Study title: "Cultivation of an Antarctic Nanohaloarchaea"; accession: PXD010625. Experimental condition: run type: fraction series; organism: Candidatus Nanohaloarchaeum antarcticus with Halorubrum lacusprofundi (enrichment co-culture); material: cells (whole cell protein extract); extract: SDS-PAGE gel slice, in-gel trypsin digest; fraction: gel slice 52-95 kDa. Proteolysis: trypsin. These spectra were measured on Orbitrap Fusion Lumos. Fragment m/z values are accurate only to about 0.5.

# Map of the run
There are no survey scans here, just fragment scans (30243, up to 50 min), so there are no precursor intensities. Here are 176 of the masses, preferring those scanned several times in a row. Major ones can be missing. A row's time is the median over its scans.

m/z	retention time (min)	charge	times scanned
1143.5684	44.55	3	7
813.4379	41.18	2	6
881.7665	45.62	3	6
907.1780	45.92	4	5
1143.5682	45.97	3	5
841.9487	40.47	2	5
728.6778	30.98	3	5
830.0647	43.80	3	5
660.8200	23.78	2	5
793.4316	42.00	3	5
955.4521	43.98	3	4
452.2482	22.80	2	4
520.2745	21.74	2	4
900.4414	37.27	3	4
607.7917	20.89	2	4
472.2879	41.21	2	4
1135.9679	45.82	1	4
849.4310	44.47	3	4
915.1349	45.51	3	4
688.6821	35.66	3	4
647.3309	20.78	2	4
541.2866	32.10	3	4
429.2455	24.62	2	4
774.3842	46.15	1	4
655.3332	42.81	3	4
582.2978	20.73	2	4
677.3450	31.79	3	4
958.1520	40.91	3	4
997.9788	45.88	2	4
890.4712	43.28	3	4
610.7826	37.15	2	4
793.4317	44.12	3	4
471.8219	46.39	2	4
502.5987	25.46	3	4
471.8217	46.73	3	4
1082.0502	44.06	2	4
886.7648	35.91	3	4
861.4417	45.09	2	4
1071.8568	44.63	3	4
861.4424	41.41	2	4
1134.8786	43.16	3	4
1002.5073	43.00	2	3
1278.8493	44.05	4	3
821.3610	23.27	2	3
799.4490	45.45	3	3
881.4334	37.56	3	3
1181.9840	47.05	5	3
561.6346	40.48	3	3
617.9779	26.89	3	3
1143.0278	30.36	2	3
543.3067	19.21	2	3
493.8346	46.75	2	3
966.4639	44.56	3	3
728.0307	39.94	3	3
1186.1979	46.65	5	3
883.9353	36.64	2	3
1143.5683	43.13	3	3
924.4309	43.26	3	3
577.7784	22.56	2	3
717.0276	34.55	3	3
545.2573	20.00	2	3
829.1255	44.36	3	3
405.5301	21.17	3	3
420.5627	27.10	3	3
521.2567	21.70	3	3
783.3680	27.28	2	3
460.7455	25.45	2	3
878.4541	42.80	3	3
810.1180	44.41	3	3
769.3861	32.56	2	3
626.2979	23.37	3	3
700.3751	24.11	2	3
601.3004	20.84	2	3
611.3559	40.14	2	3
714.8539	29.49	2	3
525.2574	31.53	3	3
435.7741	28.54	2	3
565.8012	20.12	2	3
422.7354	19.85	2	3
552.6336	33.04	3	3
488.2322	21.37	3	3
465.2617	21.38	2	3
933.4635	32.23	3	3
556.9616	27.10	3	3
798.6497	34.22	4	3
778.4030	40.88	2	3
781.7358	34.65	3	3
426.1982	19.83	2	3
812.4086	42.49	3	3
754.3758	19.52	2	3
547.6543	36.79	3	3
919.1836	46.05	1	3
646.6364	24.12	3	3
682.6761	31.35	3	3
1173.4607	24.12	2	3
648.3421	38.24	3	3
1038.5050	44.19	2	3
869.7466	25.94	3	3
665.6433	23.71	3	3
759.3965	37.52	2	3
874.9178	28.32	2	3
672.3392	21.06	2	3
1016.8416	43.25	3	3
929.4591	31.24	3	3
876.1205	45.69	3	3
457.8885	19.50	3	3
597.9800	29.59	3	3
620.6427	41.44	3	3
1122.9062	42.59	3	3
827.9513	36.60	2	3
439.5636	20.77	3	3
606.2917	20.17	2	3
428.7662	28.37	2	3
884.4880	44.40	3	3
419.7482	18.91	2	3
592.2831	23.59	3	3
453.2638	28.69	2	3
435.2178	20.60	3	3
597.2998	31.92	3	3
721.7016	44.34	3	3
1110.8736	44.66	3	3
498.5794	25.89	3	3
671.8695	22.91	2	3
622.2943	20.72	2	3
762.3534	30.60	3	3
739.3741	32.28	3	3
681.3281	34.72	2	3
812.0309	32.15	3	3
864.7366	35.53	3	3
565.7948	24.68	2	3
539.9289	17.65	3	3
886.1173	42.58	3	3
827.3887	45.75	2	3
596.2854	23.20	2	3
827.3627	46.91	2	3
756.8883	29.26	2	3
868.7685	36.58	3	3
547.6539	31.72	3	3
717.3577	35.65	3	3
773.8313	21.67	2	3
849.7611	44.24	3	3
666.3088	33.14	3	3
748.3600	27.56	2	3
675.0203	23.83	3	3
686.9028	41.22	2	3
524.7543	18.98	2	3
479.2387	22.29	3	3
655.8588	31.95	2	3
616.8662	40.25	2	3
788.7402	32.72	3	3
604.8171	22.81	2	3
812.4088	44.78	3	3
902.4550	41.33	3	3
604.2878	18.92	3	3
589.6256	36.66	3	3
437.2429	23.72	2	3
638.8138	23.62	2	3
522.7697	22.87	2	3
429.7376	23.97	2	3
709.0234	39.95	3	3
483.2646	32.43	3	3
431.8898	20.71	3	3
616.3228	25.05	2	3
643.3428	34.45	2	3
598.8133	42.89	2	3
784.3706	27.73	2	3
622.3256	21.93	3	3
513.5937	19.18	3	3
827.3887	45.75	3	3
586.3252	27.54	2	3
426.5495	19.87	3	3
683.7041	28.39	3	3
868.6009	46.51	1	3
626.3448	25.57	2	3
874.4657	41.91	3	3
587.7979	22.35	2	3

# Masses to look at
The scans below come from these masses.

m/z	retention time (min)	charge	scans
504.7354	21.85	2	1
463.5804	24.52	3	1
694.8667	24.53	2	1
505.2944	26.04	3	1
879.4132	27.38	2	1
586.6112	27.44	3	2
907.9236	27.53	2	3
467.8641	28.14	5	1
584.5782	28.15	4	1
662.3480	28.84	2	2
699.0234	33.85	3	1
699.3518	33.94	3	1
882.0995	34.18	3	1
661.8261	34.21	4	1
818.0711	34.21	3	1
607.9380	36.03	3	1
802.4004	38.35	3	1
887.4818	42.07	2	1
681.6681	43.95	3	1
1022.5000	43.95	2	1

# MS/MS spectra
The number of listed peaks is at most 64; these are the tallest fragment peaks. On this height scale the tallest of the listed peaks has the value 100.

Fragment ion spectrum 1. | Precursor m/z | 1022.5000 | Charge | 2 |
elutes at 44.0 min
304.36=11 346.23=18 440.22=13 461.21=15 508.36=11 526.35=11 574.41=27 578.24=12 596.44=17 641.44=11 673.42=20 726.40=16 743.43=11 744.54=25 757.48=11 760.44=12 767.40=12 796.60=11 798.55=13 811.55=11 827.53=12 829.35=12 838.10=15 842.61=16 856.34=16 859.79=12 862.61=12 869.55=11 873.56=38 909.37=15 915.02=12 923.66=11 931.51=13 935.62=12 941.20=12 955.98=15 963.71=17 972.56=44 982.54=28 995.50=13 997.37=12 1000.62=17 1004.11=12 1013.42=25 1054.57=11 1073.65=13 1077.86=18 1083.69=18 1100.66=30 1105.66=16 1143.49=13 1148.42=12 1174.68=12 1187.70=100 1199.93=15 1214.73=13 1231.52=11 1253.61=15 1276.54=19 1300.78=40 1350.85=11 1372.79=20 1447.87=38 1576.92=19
What each peak is: 346.23 (y4) | 461.21 (y5 +D) | 574.41 (y6 +I) | 673.42 (y7 +V) | 744.54 (y8 +A) | 873.56 (y9 +E) | 972.56 (y10 +V) | 1100.66 (y11 +Q) | 1187.70 (y12 +S) | 1300.78 (y13 +L) | 1447.87 (y14 +F) | 1576.92 (y15 +E) | 596.44 (b5) | 743.43 (b6 +F) | 856.34 (b7 +L) | 578.24 (b5-H2O) | 1054.57 (b9-NH3)
Plausible peptides:
1) TSDYEFLSQVEAVIDAGAK selected as M+1 (0.99)

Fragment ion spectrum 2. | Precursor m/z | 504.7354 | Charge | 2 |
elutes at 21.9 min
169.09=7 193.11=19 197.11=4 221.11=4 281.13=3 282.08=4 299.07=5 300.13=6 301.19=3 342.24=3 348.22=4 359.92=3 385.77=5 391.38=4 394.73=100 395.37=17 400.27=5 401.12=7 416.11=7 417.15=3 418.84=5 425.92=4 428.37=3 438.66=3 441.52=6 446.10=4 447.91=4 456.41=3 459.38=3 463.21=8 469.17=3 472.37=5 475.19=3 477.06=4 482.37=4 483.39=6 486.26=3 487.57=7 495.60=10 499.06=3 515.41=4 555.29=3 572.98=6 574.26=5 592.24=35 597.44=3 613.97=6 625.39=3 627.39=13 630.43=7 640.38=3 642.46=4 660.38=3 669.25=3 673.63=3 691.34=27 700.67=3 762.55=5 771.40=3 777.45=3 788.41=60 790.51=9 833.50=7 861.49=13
What each peak is: 348.22 (y3 +NSK) | 463.21 (y4 +D) | 592.24 (y5 +E) | 691.34 (y6 +V) | 788.41 (y7 +P) | 394.73 (y7^2) | 221.11 (b2 +GY) | 574.26 (y5-H2O) | 771.40 (y7-NH3) | 300.13 (b3-H2O) | 193.11 (a2) | 495.60 (precursor-H2O^2)
Plausible peptides:
1) GYPVEDNSK (0.95)

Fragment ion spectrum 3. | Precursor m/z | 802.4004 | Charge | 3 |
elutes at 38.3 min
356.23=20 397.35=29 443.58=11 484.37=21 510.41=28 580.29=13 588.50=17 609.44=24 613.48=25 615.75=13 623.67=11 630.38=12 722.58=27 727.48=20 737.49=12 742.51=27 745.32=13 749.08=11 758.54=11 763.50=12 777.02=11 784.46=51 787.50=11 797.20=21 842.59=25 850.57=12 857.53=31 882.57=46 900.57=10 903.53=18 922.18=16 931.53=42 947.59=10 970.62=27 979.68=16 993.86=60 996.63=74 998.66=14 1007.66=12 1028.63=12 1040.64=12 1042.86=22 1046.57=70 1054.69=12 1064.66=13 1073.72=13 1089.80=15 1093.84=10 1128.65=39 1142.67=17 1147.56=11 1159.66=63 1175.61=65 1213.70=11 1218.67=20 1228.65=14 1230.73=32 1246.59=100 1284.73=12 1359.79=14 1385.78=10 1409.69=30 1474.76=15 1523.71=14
What each peak is: 397.35 (y3 +HLK) | 510.41 (y4 +I) | 609.44 (y5 +V) | 722.58 (y6 +L) | 882.57 (y7 +C(cam)) | 996.63 (y8 +N) | 1159.66 (y9 +Y) | 1230.73 (y10 +A) | 1359.79 (y11 +E) | 1474.76 (y12 +D) | 484.37 (b4) | 613.48 (b5 +E) | 727.48 (b6 +N) | 784.46 (b7 +G) | 931.53 (b8 +F) | 1046.57 (b9 +D) | 1175.61 (b10 +E) | 588.50 (b10^2) | 1246.59 (b11 +A) | 1409.69 (b12 +Y) | 1523.71 (b13 +N) | 842.59 (b14^2 +C(cam)) | 1073.72 (b18^2) | 1142.67 (y9-NH3) | 1213.70 (y10-NH3) | 1028.63 (b9-H2O) | 1228.65 (b11-H2O) | 1064.66 (b18-H2O^2) | 903.53 (a8)
Plausible peptides:
1) DRLVENGFDEAYNC(cam)LVIHLK (0.98)

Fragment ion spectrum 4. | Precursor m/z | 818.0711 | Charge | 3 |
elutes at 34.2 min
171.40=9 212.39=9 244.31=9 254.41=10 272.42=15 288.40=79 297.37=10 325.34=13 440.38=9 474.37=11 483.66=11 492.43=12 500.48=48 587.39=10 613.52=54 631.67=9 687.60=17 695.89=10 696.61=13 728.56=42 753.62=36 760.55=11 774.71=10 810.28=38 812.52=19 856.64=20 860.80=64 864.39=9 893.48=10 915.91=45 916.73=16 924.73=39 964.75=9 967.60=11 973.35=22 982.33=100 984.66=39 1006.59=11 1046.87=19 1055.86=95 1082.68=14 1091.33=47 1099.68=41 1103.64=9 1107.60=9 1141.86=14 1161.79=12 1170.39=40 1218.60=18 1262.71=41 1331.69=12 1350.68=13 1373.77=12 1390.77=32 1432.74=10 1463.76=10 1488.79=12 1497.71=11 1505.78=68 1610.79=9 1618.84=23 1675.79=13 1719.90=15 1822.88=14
What each peak is: 288.40 (y2 +LR) | 500.48 (y4 +PD) | 613.52 (y5 +L) | 728.56 (y6 +D) | 856.64 (y7 +K) | 984.66 (y8 +Q) | 1099.68 (y9 +D) | 1262.71 (y10 +Y) | 1390.77 (y11 +Q) | 695.89 (y11^2) | 1505.78 (y12 +D) | 753.62 (y12^2) | 1618.84 (y13 +I) | 810.28 (y13^2) | 1719.90 (y14 +T) | 860.80 (y14^2) | 924.73 (y15^2 +Q) | 982.33 (y16^2 +D) | 1055.86 (y17^2 +F) | 1091.33 (y18^2 +A) | 1141.86 (y19^2 +T) | 1170.39 (y20^2 +G) | 474.37 (b9^2) | 967.60 (y8-NH3) | 1373.77 (y11-NH3) | 1488.79 (y12-NH3) | 325.34 (b4-H2O) | 1822.88 (b16-NH3) | 244.31 (a3) | 812.52 (precursor-H2O^3)
Plausible peptides:
1) IGTAFDQTIDQYDQKDLPDLR (0.99)

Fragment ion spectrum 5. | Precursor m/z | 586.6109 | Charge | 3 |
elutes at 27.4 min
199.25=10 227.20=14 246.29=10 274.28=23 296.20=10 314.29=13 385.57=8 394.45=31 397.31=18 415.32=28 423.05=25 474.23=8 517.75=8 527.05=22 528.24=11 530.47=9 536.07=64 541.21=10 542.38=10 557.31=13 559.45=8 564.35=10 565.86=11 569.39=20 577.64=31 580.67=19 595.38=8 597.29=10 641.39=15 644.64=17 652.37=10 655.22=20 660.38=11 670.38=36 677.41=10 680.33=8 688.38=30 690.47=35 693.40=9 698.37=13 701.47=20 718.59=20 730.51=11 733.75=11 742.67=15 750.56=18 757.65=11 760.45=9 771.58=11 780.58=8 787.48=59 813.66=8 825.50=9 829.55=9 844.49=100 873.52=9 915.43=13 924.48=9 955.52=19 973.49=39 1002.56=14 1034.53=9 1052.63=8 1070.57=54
What each peak is: 246.29 (y2 +VK) | 690.47 (y6) | 787.48 (y7 +P) | 394.45 (y7^2) | 844.49 (y8 +G) | 423.05 (y8^2) | 973.49 (y9 +E) | 1070.57 (y10 +P) | 536.07 (y10^2) | 274.28 (b2 +IC(cam)) | 688.38 (b6) | 1052.63 (y10-H2O) | 670.38 (b6-H2O) | 660.38 (a6)
Plausible peptides:
1) IC(cam)PSETPEGPNC(cam)GLVK (0.90)

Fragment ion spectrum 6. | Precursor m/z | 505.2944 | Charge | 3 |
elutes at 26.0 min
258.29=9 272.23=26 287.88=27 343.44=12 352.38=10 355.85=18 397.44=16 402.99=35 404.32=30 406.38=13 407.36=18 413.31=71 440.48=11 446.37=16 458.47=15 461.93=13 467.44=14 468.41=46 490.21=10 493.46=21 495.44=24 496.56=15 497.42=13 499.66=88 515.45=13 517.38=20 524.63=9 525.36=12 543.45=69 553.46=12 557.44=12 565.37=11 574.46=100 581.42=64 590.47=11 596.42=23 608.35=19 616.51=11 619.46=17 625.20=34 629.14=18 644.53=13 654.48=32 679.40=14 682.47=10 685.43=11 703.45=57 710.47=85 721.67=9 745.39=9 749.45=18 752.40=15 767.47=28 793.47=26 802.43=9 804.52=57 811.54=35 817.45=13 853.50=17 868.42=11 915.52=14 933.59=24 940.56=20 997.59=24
What each peak is: 404.32 (y3 +TKR) | 517.38 (y4 +L) | 574.46 (y5 +G) | 287.88 (y5^2) | 703.45 (y6 +E) | 352.38 (y6^2) | 804.52 (y7 +T) | 402.99 (y7^2) | 933.59 (y8 +E) | 467.44 (y8^2) | 629.14 (y11^2 +PIL) | 258.29 (b2 +TR) | 468.41 (b4 +PI) | 581.42 (b5 +L) | 710.47 (b6 +E) | 355.85 (b6^2) | 811.54 (b7 +T) | 406.38 (b7^2) | 940.56 (b8 +E) | 997.59 (b9 +G) | 557.44 (y5-NH3) | 793.47 (b7-H2O) | 397.44 (b7-H2O^2) | 461.93 (b8-H2O^2) | 553.46 (a5)
Plausible peptides:
1) TRPILETEGLTKR (0.99)

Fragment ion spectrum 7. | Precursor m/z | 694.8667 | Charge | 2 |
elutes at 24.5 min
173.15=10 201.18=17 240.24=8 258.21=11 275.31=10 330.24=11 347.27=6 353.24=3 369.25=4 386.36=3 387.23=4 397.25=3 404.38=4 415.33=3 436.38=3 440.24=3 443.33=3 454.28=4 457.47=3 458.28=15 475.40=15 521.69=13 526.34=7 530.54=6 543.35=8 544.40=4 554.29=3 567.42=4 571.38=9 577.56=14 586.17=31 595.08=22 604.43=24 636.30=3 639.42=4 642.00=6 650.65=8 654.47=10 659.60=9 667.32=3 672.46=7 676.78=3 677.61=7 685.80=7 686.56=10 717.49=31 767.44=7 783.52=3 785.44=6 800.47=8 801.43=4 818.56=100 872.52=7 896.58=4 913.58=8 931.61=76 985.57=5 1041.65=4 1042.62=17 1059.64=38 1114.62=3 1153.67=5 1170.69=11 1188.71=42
What each peak is: 275.31 (y2 +KK) | 404.38 (y3 +E) | 475.40 (y4 +A) | 604.43 (y5 +E) | 717.49 (y6 +I) | 818.56 (y7 +T) | 931.61 (y8 +L) | 1059.64 (y9 +Q) | 530.54 (y9^2) | 1188.71 (y10 +E) | 595.08 (y10^2) | 659.60 (y11^2 +E) | 201.18 (b2 +AE) | 330.24 (b3 +E) | 458.28 (b4 +Q) | 571.38 (b5 +L) | 672.46 (b6 +T) | 785.44 (b7 +I) | 985.57 (b9 +EA) | 1114.62 (b10 +E) | 258.21 (y2-NH3) | 386.36 (y3-H2O) | 387.23 (y3-NH3) | 800.47 (y7-H2O) | 913.58 (y8-H2O) | 1041.65 (y9-H2O) | 1042.62 (y9-NH3) | 1170.69 (y10-H2O) | 586.17 (y10-H2O^2) | 440.24 (b4-H2O) | 554.29 (b5-NH3) | 654.47 (b6-H2O) | 767.44 (b7-H2O) | 896.58 (b8-H2O) | 173.15 (a2) | 543.35 (a5)
Plausible peptides:
1) AEEQLTIEAEKK (0.99)

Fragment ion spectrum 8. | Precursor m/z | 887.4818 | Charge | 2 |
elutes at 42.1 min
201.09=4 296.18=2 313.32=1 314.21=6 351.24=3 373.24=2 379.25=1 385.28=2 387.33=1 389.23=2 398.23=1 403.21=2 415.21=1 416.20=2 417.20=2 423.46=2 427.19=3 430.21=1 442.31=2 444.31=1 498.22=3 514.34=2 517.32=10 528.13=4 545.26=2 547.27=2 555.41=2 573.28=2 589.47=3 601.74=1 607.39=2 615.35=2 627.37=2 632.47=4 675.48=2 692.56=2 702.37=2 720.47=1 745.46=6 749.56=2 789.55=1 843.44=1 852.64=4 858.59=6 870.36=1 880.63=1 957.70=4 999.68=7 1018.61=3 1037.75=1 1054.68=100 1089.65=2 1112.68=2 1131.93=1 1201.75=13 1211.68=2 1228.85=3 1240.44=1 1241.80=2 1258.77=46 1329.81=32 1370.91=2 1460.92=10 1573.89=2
What each peak is: none made
Plausible peptides: no reliable match

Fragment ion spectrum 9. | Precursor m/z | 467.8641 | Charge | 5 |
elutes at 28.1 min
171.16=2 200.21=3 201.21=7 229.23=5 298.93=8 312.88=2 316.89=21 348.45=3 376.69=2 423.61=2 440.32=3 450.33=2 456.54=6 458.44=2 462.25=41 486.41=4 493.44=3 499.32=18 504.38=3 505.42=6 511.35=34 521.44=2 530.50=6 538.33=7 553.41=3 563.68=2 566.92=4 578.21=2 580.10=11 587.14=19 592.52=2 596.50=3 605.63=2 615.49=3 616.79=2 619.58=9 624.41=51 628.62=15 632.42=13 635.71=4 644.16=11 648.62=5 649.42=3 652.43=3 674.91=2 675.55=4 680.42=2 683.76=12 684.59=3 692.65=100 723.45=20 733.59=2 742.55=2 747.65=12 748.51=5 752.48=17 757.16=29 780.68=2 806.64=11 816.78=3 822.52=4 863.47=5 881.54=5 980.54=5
What each peak is: 632.42 (y5) | 316.89 (y5^2) | 587.14 (y10^2) | 644.16 (y11^2 +L) | 692.65 (y12^2 +P) | 462.25 (y12^3) | 757.16 (y13^2 +E) | 806.64 (y14^2 +V) | 511.35 (b5) | 624.41 (b6 +L) | 723.45 (b7 +V) | 822.52 (b8 +V) | 980.54 (b18^2) | 499.32 (y13-H2O^3 or y13-NH3^3)
Plausible peptides:
1) AARPDLVVEPLRGNVDTRVEK selected as M+1 (0.99)

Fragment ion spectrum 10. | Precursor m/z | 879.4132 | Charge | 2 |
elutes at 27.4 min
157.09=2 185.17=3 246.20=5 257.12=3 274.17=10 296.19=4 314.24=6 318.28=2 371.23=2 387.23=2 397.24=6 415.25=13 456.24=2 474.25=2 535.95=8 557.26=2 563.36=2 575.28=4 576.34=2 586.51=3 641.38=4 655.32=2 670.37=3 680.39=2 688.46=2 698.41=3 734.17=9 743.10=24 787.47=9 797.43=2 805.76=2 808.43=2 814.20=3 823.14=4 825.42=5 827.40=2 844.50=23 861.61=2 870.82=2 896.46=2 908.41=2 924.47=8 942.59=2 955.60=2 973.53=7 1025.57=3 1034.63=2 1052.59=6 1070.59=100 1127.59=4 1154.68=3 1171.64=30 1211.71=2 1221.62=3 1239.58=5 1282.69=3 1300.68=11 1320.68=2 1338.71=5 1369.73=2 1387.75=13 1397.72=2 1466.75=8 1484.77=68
The same neutral mass as scan 5, at another charge and at about the same time. Recurring here: scan 5's b2, b6, y7, y8, y9, y10 and y10^2.
What each peak is: 576.34 (y5) | 787.47 (y7 +PN) | 844.50 (y8 +G) | 973.53 (y9 +E) | 1070.59 (y10 +P) | 535.95 (y10^2) | 1171.64 (y11 +T) | 586.51 (y11^2) | 1300.68 (y12 +E) | 1387.75 (y13 +S) | 1484.77 (y14 +P) | 743.10 (y14^2) | 823.14 (y15^2 +C(cam)) | 274.17 (b2 +IC(cam)) | 371.23 (b3 +P) | 688.46 (b6 +SET) | 1052.59 (y10-H2O) | 1282.69 (y12-H2O) | 1369.73 (y13-H2O) | 1466.75 (y14-H2O) | 734.17 (y14-H2O^2) | 257.12 (b2-NH3) | 670.37 (b6-H2O) | 896.46 (b8-H2O)
Plausible peptides:
1) IC(cam)PSETPEGPNC(cam)GLVK (0.99)

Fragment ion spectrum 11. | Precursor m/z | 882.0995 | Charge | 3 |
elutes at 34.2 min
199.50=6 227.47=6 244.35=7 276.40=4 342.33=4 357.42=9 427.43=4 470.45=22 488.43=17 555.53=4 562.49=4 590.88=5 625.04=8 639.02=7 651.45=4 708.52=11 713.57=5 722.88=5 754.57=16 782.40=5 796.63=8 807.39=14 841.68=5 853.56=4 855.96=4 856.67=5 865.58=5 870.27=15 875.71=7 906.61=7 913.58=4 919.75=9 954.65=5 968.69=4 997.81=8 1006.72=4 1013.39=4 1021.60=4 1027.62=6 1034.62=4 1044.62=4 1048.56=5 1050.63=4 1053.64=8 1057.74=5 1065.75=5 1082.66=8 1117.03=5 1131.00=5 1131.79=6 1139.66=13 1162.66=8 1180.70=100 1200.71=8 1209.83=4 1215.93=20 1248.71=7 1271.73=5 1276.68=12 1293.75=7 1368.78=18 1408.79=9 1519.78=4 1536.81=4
What each peak is: 276.40 (y2 +EK) | 488.43 (y4 +PD) | 651.45 (y5 +Y) | 708.52 (y6 +G) | 906.61 (y8 +VV) | 1053.64 (y9 +F) | 1200.71 (y10 +F) | 1271.73 (y11 +A) | 1368.78 (y12 +P) | 1048.56 (y18^2) | 1117.03 (y19^2 +H) | 1180.70 (y20^2 +Q) | 1209.83 (y21^2 +G) | 954.65 (b8) | 1082.66 (b9 +Q) | 1139.66 (b10 +G) | 1276.68 (b11 +H) | 639.02 (b11^2) | 722.88 (b13^2 +PA) | 796.63 (b14^2 +F) | 870.27 (b15^2 +F) | 919.75 (b16^2 +V) | 997.81 (b18^2 +VG)
Plausible peptides:
1) LLGQHFEEQGHPAFFVVGYPDEK (0.99)

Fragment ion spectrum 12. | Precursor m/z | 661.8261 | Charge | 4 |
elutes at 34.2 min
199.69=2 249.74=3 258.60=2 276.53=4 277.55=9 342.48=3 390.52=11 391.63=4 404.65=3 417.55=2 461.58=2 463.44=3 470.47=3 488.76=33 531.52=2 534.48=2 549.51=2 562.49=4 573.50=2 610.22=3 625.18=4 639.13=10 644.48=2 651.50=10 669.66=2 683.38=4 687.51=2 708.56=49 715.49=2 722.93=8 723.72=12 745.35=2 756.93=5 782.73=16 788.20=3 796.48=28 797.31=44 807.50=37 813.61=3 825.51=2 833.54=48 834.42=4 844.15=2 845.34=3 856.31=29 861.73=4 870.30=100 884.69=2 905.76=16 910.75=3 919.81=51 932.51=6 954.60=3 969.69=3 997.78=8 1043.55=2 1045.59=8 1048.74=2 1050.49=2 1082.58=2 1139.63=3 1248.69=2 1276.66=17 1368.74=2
The same neutral mass as scan 11, at another charge and at about the same time. The peaks in common include scan 11's b14^2, b15^2, b16^2, b18^2, y5, y6, y12 and y18^2.
What each peak is: 651.50 (y5) | 708.56 (y6 +G) | 807.50 (y7 +V) | 1368.74 (y12) | 1048.74 (y18^2) | 549.51 (b5) | 825.51 (b7 +FE) | 954.60 (b8 +E) | 1082.58 (b9 +Q) | 1139.63 (b10 +G) | 1276.66 (b11 +H) | 639.13 (b11^2) | 687.51 (b12^2 +P) | 722.93 (b13^2 +A) | 796.48 (b14^2 +F) | 870.30 (b15^2 +F) | 919.81 (b16^2 +V) | 997.78 (b18^2 +VG) | 833.54 (b22^3) | 470.47 (y4-H2O)
Plausible peptides:
1) LLGQHFEEQGHPAFFVVGYPDEK (0.99)

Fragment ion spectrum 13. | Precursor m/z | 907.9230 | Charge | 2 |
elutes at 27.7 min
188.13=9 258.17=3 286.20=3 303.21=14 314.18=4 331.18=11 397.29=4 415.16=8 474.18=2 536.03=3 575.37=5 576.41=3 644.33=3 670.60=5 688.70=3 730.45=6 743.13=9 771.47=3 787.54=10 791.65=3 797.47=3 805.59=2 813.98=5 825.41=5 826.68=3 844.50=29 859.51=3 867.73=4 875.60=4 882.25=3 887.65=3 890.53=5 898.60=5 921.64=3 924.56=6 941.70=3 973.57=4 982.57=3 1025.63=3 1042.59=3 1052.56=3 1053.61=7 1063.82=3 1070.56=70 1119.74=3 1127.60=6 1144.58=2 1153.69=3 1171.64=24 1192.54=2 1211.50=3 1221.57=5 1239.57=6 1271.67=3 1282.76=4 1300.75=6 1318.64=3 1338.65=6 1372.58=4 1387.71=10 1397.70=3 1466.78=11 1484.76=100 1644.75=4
Relative to scan 10, this peptide measures about 57.02 Da heavier. Recurring here: that scan's y8, y9, y10, y11, y12, y13, y14 and y14^2. Moved by the same mass: scan 10's b2 to 331.18.
What each peak is: 576.41 (y5) | 787.54 (y7 +PN) | 844.50 (y8 +G) | 973.57 (y9 +E) | 1070.56 (y10 +P) | 1171.64 (y11 +T) | 1300.75 (y12 +E) | 1387.71 (y13 +S) | 1484.76 (y14 +P) | 743.13 (y14^2) | 1644.75 (y15 +C(cam)) | 331.18 (b2 +(cam)-IC(cam)) | 644.33 (b5 +PSE) | 1239.57 (b11) | 1052.56 (y10-H2O) | 1053.61 (y10-NH3) | 1153.69 (y11-H2O) | 1282.76 (y12-H2O) | 1466.78 (y14-H2O) | 314.18 (b2-NH3) | 825.41 (b7-NH3) | 1221.57 (b11-H2O) | 303.21 (a2)
Plausible peptides:
1) (cam)-IC(cam)PSETPEGPNC(cam)GLVK (0.75)
2) anything else (0.25)

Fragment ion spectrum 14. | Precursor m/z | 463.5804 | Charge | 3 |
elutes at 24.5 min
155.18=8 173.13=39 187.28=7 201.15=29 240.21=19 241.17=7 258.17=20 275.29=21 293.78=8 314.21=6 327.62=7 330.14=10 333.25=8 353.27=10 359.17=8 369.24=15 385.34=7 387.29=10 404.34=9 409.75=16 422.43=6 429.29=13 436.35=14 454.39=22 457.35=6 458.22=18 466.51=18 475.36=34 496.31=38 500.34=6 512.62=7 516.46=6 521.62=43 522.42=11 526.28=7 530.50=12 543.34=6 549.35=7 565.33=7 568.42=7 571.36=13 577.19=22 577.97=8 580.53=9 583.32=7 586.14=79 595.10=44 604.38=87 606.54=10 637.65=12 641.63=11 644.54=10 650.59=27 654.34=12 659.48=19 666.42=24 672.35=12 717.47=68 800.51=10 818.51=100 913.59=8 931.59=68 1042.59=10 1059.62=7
The same neutral mass as scan 7, at another charge and at about the same time. Recurring here: that scan's y5, y6, y7, y8, y9, y9^2, y10^2 and y11^2.
What each peak is: 275.29 (y2 +KK) | 404.34 (y3 +E) | 475.36 (y4 +A) | 604.38 (y5 +E) | 717.47 (y6 +I) | 359.17 (y6^2) | 240.21 (y6^3) | 818.51 (y7 +T) | 409.75 (y7^2) | 931.59 (y8 +L) | 466.51 (y8^2) | 1059.62 (y9 +Q) | 530.50 (y9^2) | 595.10 (y10^2 +E) | 659.48 (y11^2 +E) | 201.15 (b2 +AE) | 330.14 (b3 +E) | 458.22 (b4 +Q) | 571.36 (b5 +L) | 672.35 (b6 +T) | 258.17 (y2-NH3) | 387.29 (y3-NH3) | 800.51 (y7-H2O) | 913.59 (y8-H2O) | 1042.59 (y9-NH3) | 650.59 (y11-H2O^2) | 654.34 (b6-H2O) | 327.62 (b6-H2O^2) | 173.13 (a2) | 543.34 (a5)
Plausible peptides:
1) AEEQLTIEAEKK (0.99)

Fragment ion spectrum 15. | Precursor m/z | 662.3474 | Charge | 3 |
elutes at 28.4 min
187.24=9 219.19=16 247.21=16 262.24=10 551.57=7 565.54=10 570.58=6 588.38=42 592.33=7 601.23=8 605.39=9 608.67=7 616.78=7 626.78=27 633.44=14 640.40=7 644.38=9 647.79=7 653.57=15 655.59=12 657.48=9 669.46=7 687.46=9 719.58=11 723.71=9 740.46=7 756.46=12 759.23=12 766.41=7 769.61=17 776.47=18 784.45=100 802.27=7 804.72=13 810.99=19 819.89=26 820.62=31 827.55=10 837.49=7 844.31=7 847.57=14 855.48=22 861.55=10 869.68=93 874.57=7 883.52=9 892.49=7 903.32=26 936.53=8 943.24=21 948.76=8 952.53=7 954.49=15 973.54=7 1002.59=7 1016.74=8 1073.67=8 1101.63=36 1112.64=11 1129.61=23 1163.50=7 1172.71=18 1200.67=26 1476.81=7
What each peak is: 262.24 (y2 +SR) | 588.38 (y5 +PND) | 687.46 (y6 +V) | 784.45 (y7 +P) | 883.52 (y8 +V) | 1112.64 (y10 +TQ) | 769.61 (y14^2) | 819.89 (y15^2 +T) | 869.68 (y16^2 +V) | 943.24 (y17^2 +F) | 247.21 (b2 +VF) | 973.54 (b9) | 1101.63 (b10 +Q) | 551.57 (b10^2) | 1200.67 (b11 +V) | 804.72 (b15^2) | 669.46 (y6-H2O) | 766.41 (y7-H2O) | 605.39 (y11-H2O^2) | 810.99 (y15-H2O^2) | 740.46 (b7-NH3) | 855.48 (b8-NH3) | 640.40 (b12-H2O^2) | 1476.81 (b14-NH3) | 219.19 (a2)
Plausible peptides:
1) VFVTGRPDTQVPVPNDSR selected as M+1 (0.99)

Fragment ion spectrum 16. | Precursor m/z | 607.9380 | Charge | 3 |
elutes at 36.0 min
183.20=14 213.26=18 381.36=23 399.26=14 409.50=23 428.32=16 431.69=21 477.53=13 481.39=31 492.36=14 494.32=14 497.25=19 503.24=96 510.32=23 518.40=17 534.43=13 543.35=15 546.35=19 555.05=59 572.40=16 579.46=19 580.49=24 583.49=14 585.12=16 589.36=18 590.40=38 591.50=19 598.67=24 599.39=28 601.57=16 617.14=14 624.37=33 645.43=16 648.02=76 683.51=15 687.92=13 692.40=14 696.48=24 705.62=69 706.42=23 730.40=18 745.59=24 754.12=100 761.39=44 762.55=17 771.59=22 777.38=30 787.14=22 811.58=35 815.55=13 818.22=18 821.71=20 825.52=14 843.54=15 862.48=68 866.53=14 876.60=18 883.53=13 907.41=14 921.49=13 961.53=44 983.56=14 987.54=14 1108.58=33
What each peak is: 510.32 (y4) | 624.37 (y5 +N) | 761.39 (y6 +H) | 381.36 (y6^2) | 862.48 (y7 +T) | 961.53 (y8 +V) | 481.39 (y8^2) | 1108.58 (y9 +F) | 555.05 (y9^2) | 648.02 (y10^2 +W) | 705.62 (y11^2 +D) | 754.12 (y12^2 +P) | 503.24 (y12^3) | 811.58 (y13^2 +D) | 730.40 (b12^2) | 815.55 (b14-H2O^2) | 762.55 (y6 isotope)
Plausible peptides:
1) EADPDWFVTHNFMGR (0.99)

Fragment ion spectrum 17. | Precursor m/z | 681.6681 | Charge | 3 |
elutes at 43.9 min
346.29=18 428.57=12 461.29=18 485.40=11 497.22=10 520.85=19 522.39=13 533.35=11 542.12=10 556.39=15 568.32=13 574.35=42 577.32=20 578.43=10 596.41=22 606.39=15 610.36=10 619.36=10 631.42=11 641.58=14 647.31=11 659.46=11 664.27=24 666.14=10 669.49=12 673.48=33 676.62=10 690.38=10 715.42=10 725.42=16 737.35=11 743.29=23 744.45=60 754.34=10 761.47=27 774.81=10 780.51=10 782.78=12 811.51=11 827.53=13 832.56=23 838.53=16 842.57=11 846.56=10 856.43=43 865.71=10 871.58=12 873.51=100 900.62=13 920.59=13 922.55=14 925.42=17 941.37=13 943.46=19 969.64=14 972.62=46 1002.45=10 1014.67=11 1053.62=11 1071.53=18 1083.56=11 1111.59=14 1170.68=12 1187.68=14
What each peak is: 346.29 (y4) | 461.29 (y5 +D) | 574.35 (y6 +I) | 673.48 (y7 +V) | 744.45 (y8 +A) | 873.51 (y9 +E) | 972.62 (y10 +V) | 1187.68 (y12 +SQ) | 743.29 (b6) | 856.43 (b7 +L) | 943.46 (b8 +S) | 1071.53 (b9 +Q) | 556.39 (y6-H2O) | 925.42 (b8-H2O) | 568.32 (a5) | 1170.68 (y12-NH3 or b10)
Plausible peptides:
1) TSDYEFLSQVEAVIDAGAK (0.99)

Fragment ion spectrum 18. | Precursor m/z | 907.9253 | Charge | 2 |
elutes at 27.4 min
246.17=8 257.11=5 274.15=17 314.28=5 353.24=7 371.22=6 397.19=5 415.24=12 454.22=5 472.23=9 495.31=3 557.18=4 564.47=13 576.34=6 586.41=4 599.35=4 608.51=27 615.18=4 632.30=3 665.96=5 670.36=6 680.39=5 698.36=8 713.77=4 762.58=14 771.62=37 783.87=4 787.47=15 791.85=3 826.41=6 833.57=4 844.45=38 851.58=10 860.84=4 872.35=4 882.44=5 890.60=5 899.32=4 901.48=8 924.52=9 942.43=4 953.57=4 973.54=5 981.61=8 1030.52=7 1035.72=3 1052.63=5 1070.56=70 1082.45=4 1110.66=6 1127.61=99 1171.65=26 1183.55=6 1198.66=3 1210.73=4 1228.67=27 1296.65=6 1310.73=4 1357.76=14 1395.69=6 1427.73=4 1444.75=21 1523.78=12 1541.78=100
Compared with scan 10, the neutral mass is about 57.02 Da heavier. Recurring here: that scan's b2, b3, y5, y7 and y8. Shifted by that mass, divided by the ion's charge: scan 10's y9 to 1030.52, y10 to 1127.61, y10^2 to 564.47, y11 to 1228.67, y12 to 1357.76.
What each peak is: 576.34 (y5) | 787.47 (y7 +PN) | 844.45 (y8 +G) | 1030.52 (y9 +E(cam)) | 1127.61 (y10 +P) | 564.47 (y10^2) | 1228.67 (y11 +T) | 1357.76 (y12 +E) | 1444.75 (y13 +S) | 1541.78 (y14 +P) | 771.62 (y14^2) | 851.58 (y15^2 +C(cam)) | 274.15 (b2 +IC(cam)) | 371.22 (b3 +P) | 1110.66 (y10-NH3) | 1210.73 (y11-H2O) | 1427.73 (y13-NH3) | 1523.78 (y14-H2O) | 762.58 (y14-H2O^2) | 257.11 (b2-NH3) | 353.24 (b3-H2O) | 670.36 (b6-H2O) | 953.57 (b8-H2O)
Plausible peptides:
1) IC(cam)PSETPE(cam)GPNC(cam)GLVK (0.70)
2) anything else (0.30)

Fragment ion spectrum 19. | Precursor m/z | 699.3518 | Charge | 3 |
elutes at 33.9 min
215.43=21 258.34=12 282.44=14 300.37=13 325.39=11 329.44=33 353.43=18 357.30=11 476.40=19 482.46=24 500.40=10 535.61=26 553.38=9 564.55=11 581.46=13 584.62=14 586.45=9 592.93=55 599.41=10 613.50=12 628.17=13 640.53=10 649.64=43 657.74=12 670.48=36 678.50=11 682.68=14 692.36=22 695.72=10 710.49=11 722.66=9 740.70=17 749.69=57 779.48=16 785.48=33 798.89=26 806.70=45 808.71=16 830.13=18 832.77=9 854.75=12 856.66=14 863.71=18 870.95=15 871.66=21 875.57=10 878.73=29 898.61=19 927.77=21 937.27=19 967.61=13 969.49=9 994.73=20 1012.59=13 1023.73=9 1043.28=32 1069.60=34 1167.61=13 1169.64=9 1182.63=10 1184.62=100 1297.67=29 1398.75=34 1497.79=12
What each peak is: 329.44 (y3 +PGR) | 476.40 (y4 +F) | 613.50 (y5 +H) | 670.48 (y6 +G) | 785.48 (y7 +D) | 898.61 (y8 +I) | 1012.59 (y9 +N) | 1069.60 (y10 +G) | 535.61 (y10^2) | 357.30 (y10^3) | 1184.62 (y11 +N(deam)) | 592.93 (y11^2) | 1297.67 (y12 +L) | 649.64 (y12^2) | 1398.75 (y13 +T) | 1497.79 (y14 +V) | 749.69 (y14^2) | 798.89 (y15^2 +V) | 863.71 (y16^2 +E) | 927.77 (y18^2 +GA) | 500.40 (b5) | 599.41 (b6 +V) | 1167.61 (y11-NH3) | 640.53 (y12-H2O^2) | 581.46 (b6-H2O) | 875.57 (b17-H2O^2) | 300.37 (b3 or b6^2)
Plausible peptides:
1) ELGAEVVTLN(deam)GNIDGHFPGR (0.95)

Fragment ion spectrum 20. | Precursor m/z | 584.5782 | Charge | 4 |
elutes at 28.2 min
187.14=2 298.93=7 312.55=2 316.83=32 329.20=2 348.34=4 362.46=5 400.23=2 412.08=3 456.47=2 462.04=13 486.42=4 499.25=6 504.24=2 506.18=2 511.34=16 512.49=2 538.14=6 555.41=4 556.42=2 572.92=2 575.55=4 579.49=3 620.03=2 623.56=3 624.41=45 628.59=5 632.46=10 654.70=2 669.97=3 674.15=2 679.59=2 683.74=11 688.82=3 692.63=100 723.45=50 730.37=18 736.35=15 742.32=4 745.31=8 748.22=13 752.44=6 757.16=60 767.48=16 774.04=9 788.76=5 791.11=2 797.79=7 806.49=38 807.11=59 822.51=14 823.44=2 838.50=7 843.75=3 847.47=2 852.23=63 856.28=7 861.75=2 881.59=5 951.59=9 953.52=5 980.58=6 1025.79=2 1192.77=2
What each peak is: 632.46 (y5) | 316.83 (y5^2) | 692.63 (y12^2) | 462.04 (y12^3) | 757.16 (y13^2 +E) | 806.49 (y14^2 +V) | 856.28 (y15^2 +V) | 511.34 (b5) | 624.41 (b6 +L) | 723.45 (b7 +V) | 362.46 (b7^2) | 822.51 (b8 +V) | 951.59 (b9 +E) | 745.31 (b14^2) | 852.23 (b16^2 +VD) | 980.58 (b18^2 +TR) | 748.22 (y13-H2O^2) | 730.37 (b20^3 or y6-NH3) | 736.35 (b14-H2O^2 or b14-NH3^2) | 512.49 (b5 isotope) | 823.44 (b8 isotope)
Plausible peptides:
1) AARPDLVVEPLRGNVDTRVEK selected as M+1 (0.99)

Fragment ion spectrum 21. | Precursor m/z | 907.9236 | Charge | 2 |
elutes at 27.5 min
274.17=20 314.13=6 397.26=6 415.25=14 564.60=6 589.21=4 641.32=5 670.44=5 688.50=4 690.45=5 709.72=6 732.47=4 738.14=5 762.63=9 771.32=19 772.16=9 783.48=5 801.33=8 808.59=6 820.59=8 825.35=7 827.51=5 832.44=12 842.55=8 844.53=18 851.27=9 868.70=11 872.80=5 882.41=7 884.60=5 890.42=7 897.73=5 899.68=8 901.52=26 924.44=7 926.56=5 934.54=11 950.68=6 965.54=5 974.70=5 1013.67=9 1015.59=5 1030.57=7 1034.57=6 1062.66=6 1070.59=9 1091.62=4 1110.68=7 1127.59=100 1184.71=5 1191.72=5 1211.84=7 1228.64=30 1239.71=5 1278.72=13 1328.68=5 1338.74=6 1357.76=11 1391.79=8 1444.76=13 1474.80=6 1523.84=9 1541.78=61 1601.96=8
What each peak is: 690.45 (y6) | 844.53 (y8 +GP) | 1030.57 (y9 +E(cam)) | 1127.59 (y10 +P) | 1228.64 (y11 +T) | 1357.76 (y12 +E) | 1444.76 (y13 +S) | 1541.78 (y14 +P) | 771.32 (y14^2) | 851.27 (y15^2 +C(cam)) | 274.17 (b2 +IC(cam)) | 1239.71 (b11) | 827.51 (y8-NH3) | 1523.84 (y14-H2O) | 762.63 (y14-H2O^2)
Plausible peptides:
1) IC(cam)PSETPE(cam)GPNC(cam)GLVK (0.15)
2) IC(cam)PSETPEGPNC(cam)GLVK(cam) (0.10)
3) anything else (0.75)
Too few site-determining ions to place the modification firmly.

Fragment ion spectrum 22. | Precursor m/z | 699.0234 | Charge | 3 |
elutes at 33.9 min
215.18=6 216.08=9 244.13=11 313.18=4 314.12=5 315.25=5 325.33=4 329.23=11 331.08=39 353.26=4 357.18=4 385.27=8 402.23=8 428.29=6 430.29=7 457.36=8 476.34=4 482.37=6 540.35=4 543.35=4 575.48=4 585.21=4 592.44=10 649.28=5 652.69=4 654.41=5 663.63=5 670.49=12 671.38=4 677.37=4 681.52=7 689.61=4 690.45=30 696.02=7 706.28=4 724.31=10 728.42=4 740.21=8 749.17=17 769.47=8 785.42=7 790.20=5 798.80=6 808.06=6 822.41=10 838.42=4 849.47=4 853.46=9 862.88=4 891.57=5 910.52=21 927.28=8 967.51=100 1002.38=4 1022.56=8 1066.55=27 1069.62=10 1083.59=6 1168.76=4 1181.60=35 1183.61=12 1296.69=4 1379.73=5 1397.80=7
Against scan 19, the neutral mass is about 0.99 Da lighter. Recurring here: scan 19's y3, y4, y7, y10, y11^2 and y18^2.
What each peak is: 329.23 (y3 +PGR) | 476.34 (y4 +F) | 785.42 (y7 +DGH) | 1069.62 (y10 +GNI) | 1183.61 (y11 +N) | 592.44 (y11^2) | 1296.69 (y12 +L) | 1397.80 (y13 +T) | 749.17 (y14^2 +V) | 927.28 (y18^2) | 1083.59 (b11) | 1379.73 (y13-H2O) | 690.45 (y13-H2O^2) | 740.21 (y14-H2O^2) | 353.26 (b4-H2O) | 1066.55 (b11-NH3) | 670.49 (y6 or a7)
Plausible peptides:
1) ELGAEVVTLNGNIDGHFPGR (0.99)

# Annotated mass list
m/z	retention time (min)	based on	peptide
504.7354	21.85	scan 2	GYPVEDNSK
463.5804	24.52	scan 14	AEEQLTIEAEKK
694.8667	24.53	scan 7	AEEQLTIEAEKK
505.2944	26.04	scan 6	TRPILETEGLTKR
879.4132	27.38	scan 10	IC(cam)PSETPEGPNC(cam)GLVK
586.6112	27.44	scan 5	IC(cam)PSETPEGPNC(cam)GLVK
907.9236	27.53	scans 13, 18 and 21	(cam)-IC(cam)PSETPEGPNC(cam)GLVK (uncertain)
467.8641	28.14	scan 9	AARPDLVVEPLRGNVDTRVEK selected as M+1
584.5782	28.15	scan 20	AARPDLVVEPLRGNVDTRVEK selected as M+1
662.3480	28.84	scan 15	VFVTGRPDTQVPVPNDSR selected as M+1
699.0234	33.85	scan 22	ELGAEVVTLNGNIDGHFPGR
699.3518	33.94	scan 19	ELGAEVVTLN(deam)GNIDGHFPGR
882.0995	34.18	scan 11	LLGQHFEEQGHPAFFVVGYPDEK
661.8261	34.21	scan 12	LLGQHFEEQGHPAFFVVGYPDEK
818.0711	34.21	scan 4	IGTAFDQTIDQYDQKDLPDLR
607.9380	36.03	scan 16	EADPDWFVTHNFMGR
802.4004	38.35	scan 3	DRLVENGFDEAYNC(cam)LVIHLK
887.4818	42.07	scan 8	not assigned
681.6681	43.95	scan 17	TSDYEFLSQVEAVIDAGAK
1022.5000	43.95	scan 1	TSDYEFLSQVEAVIDAGAK selected as M+1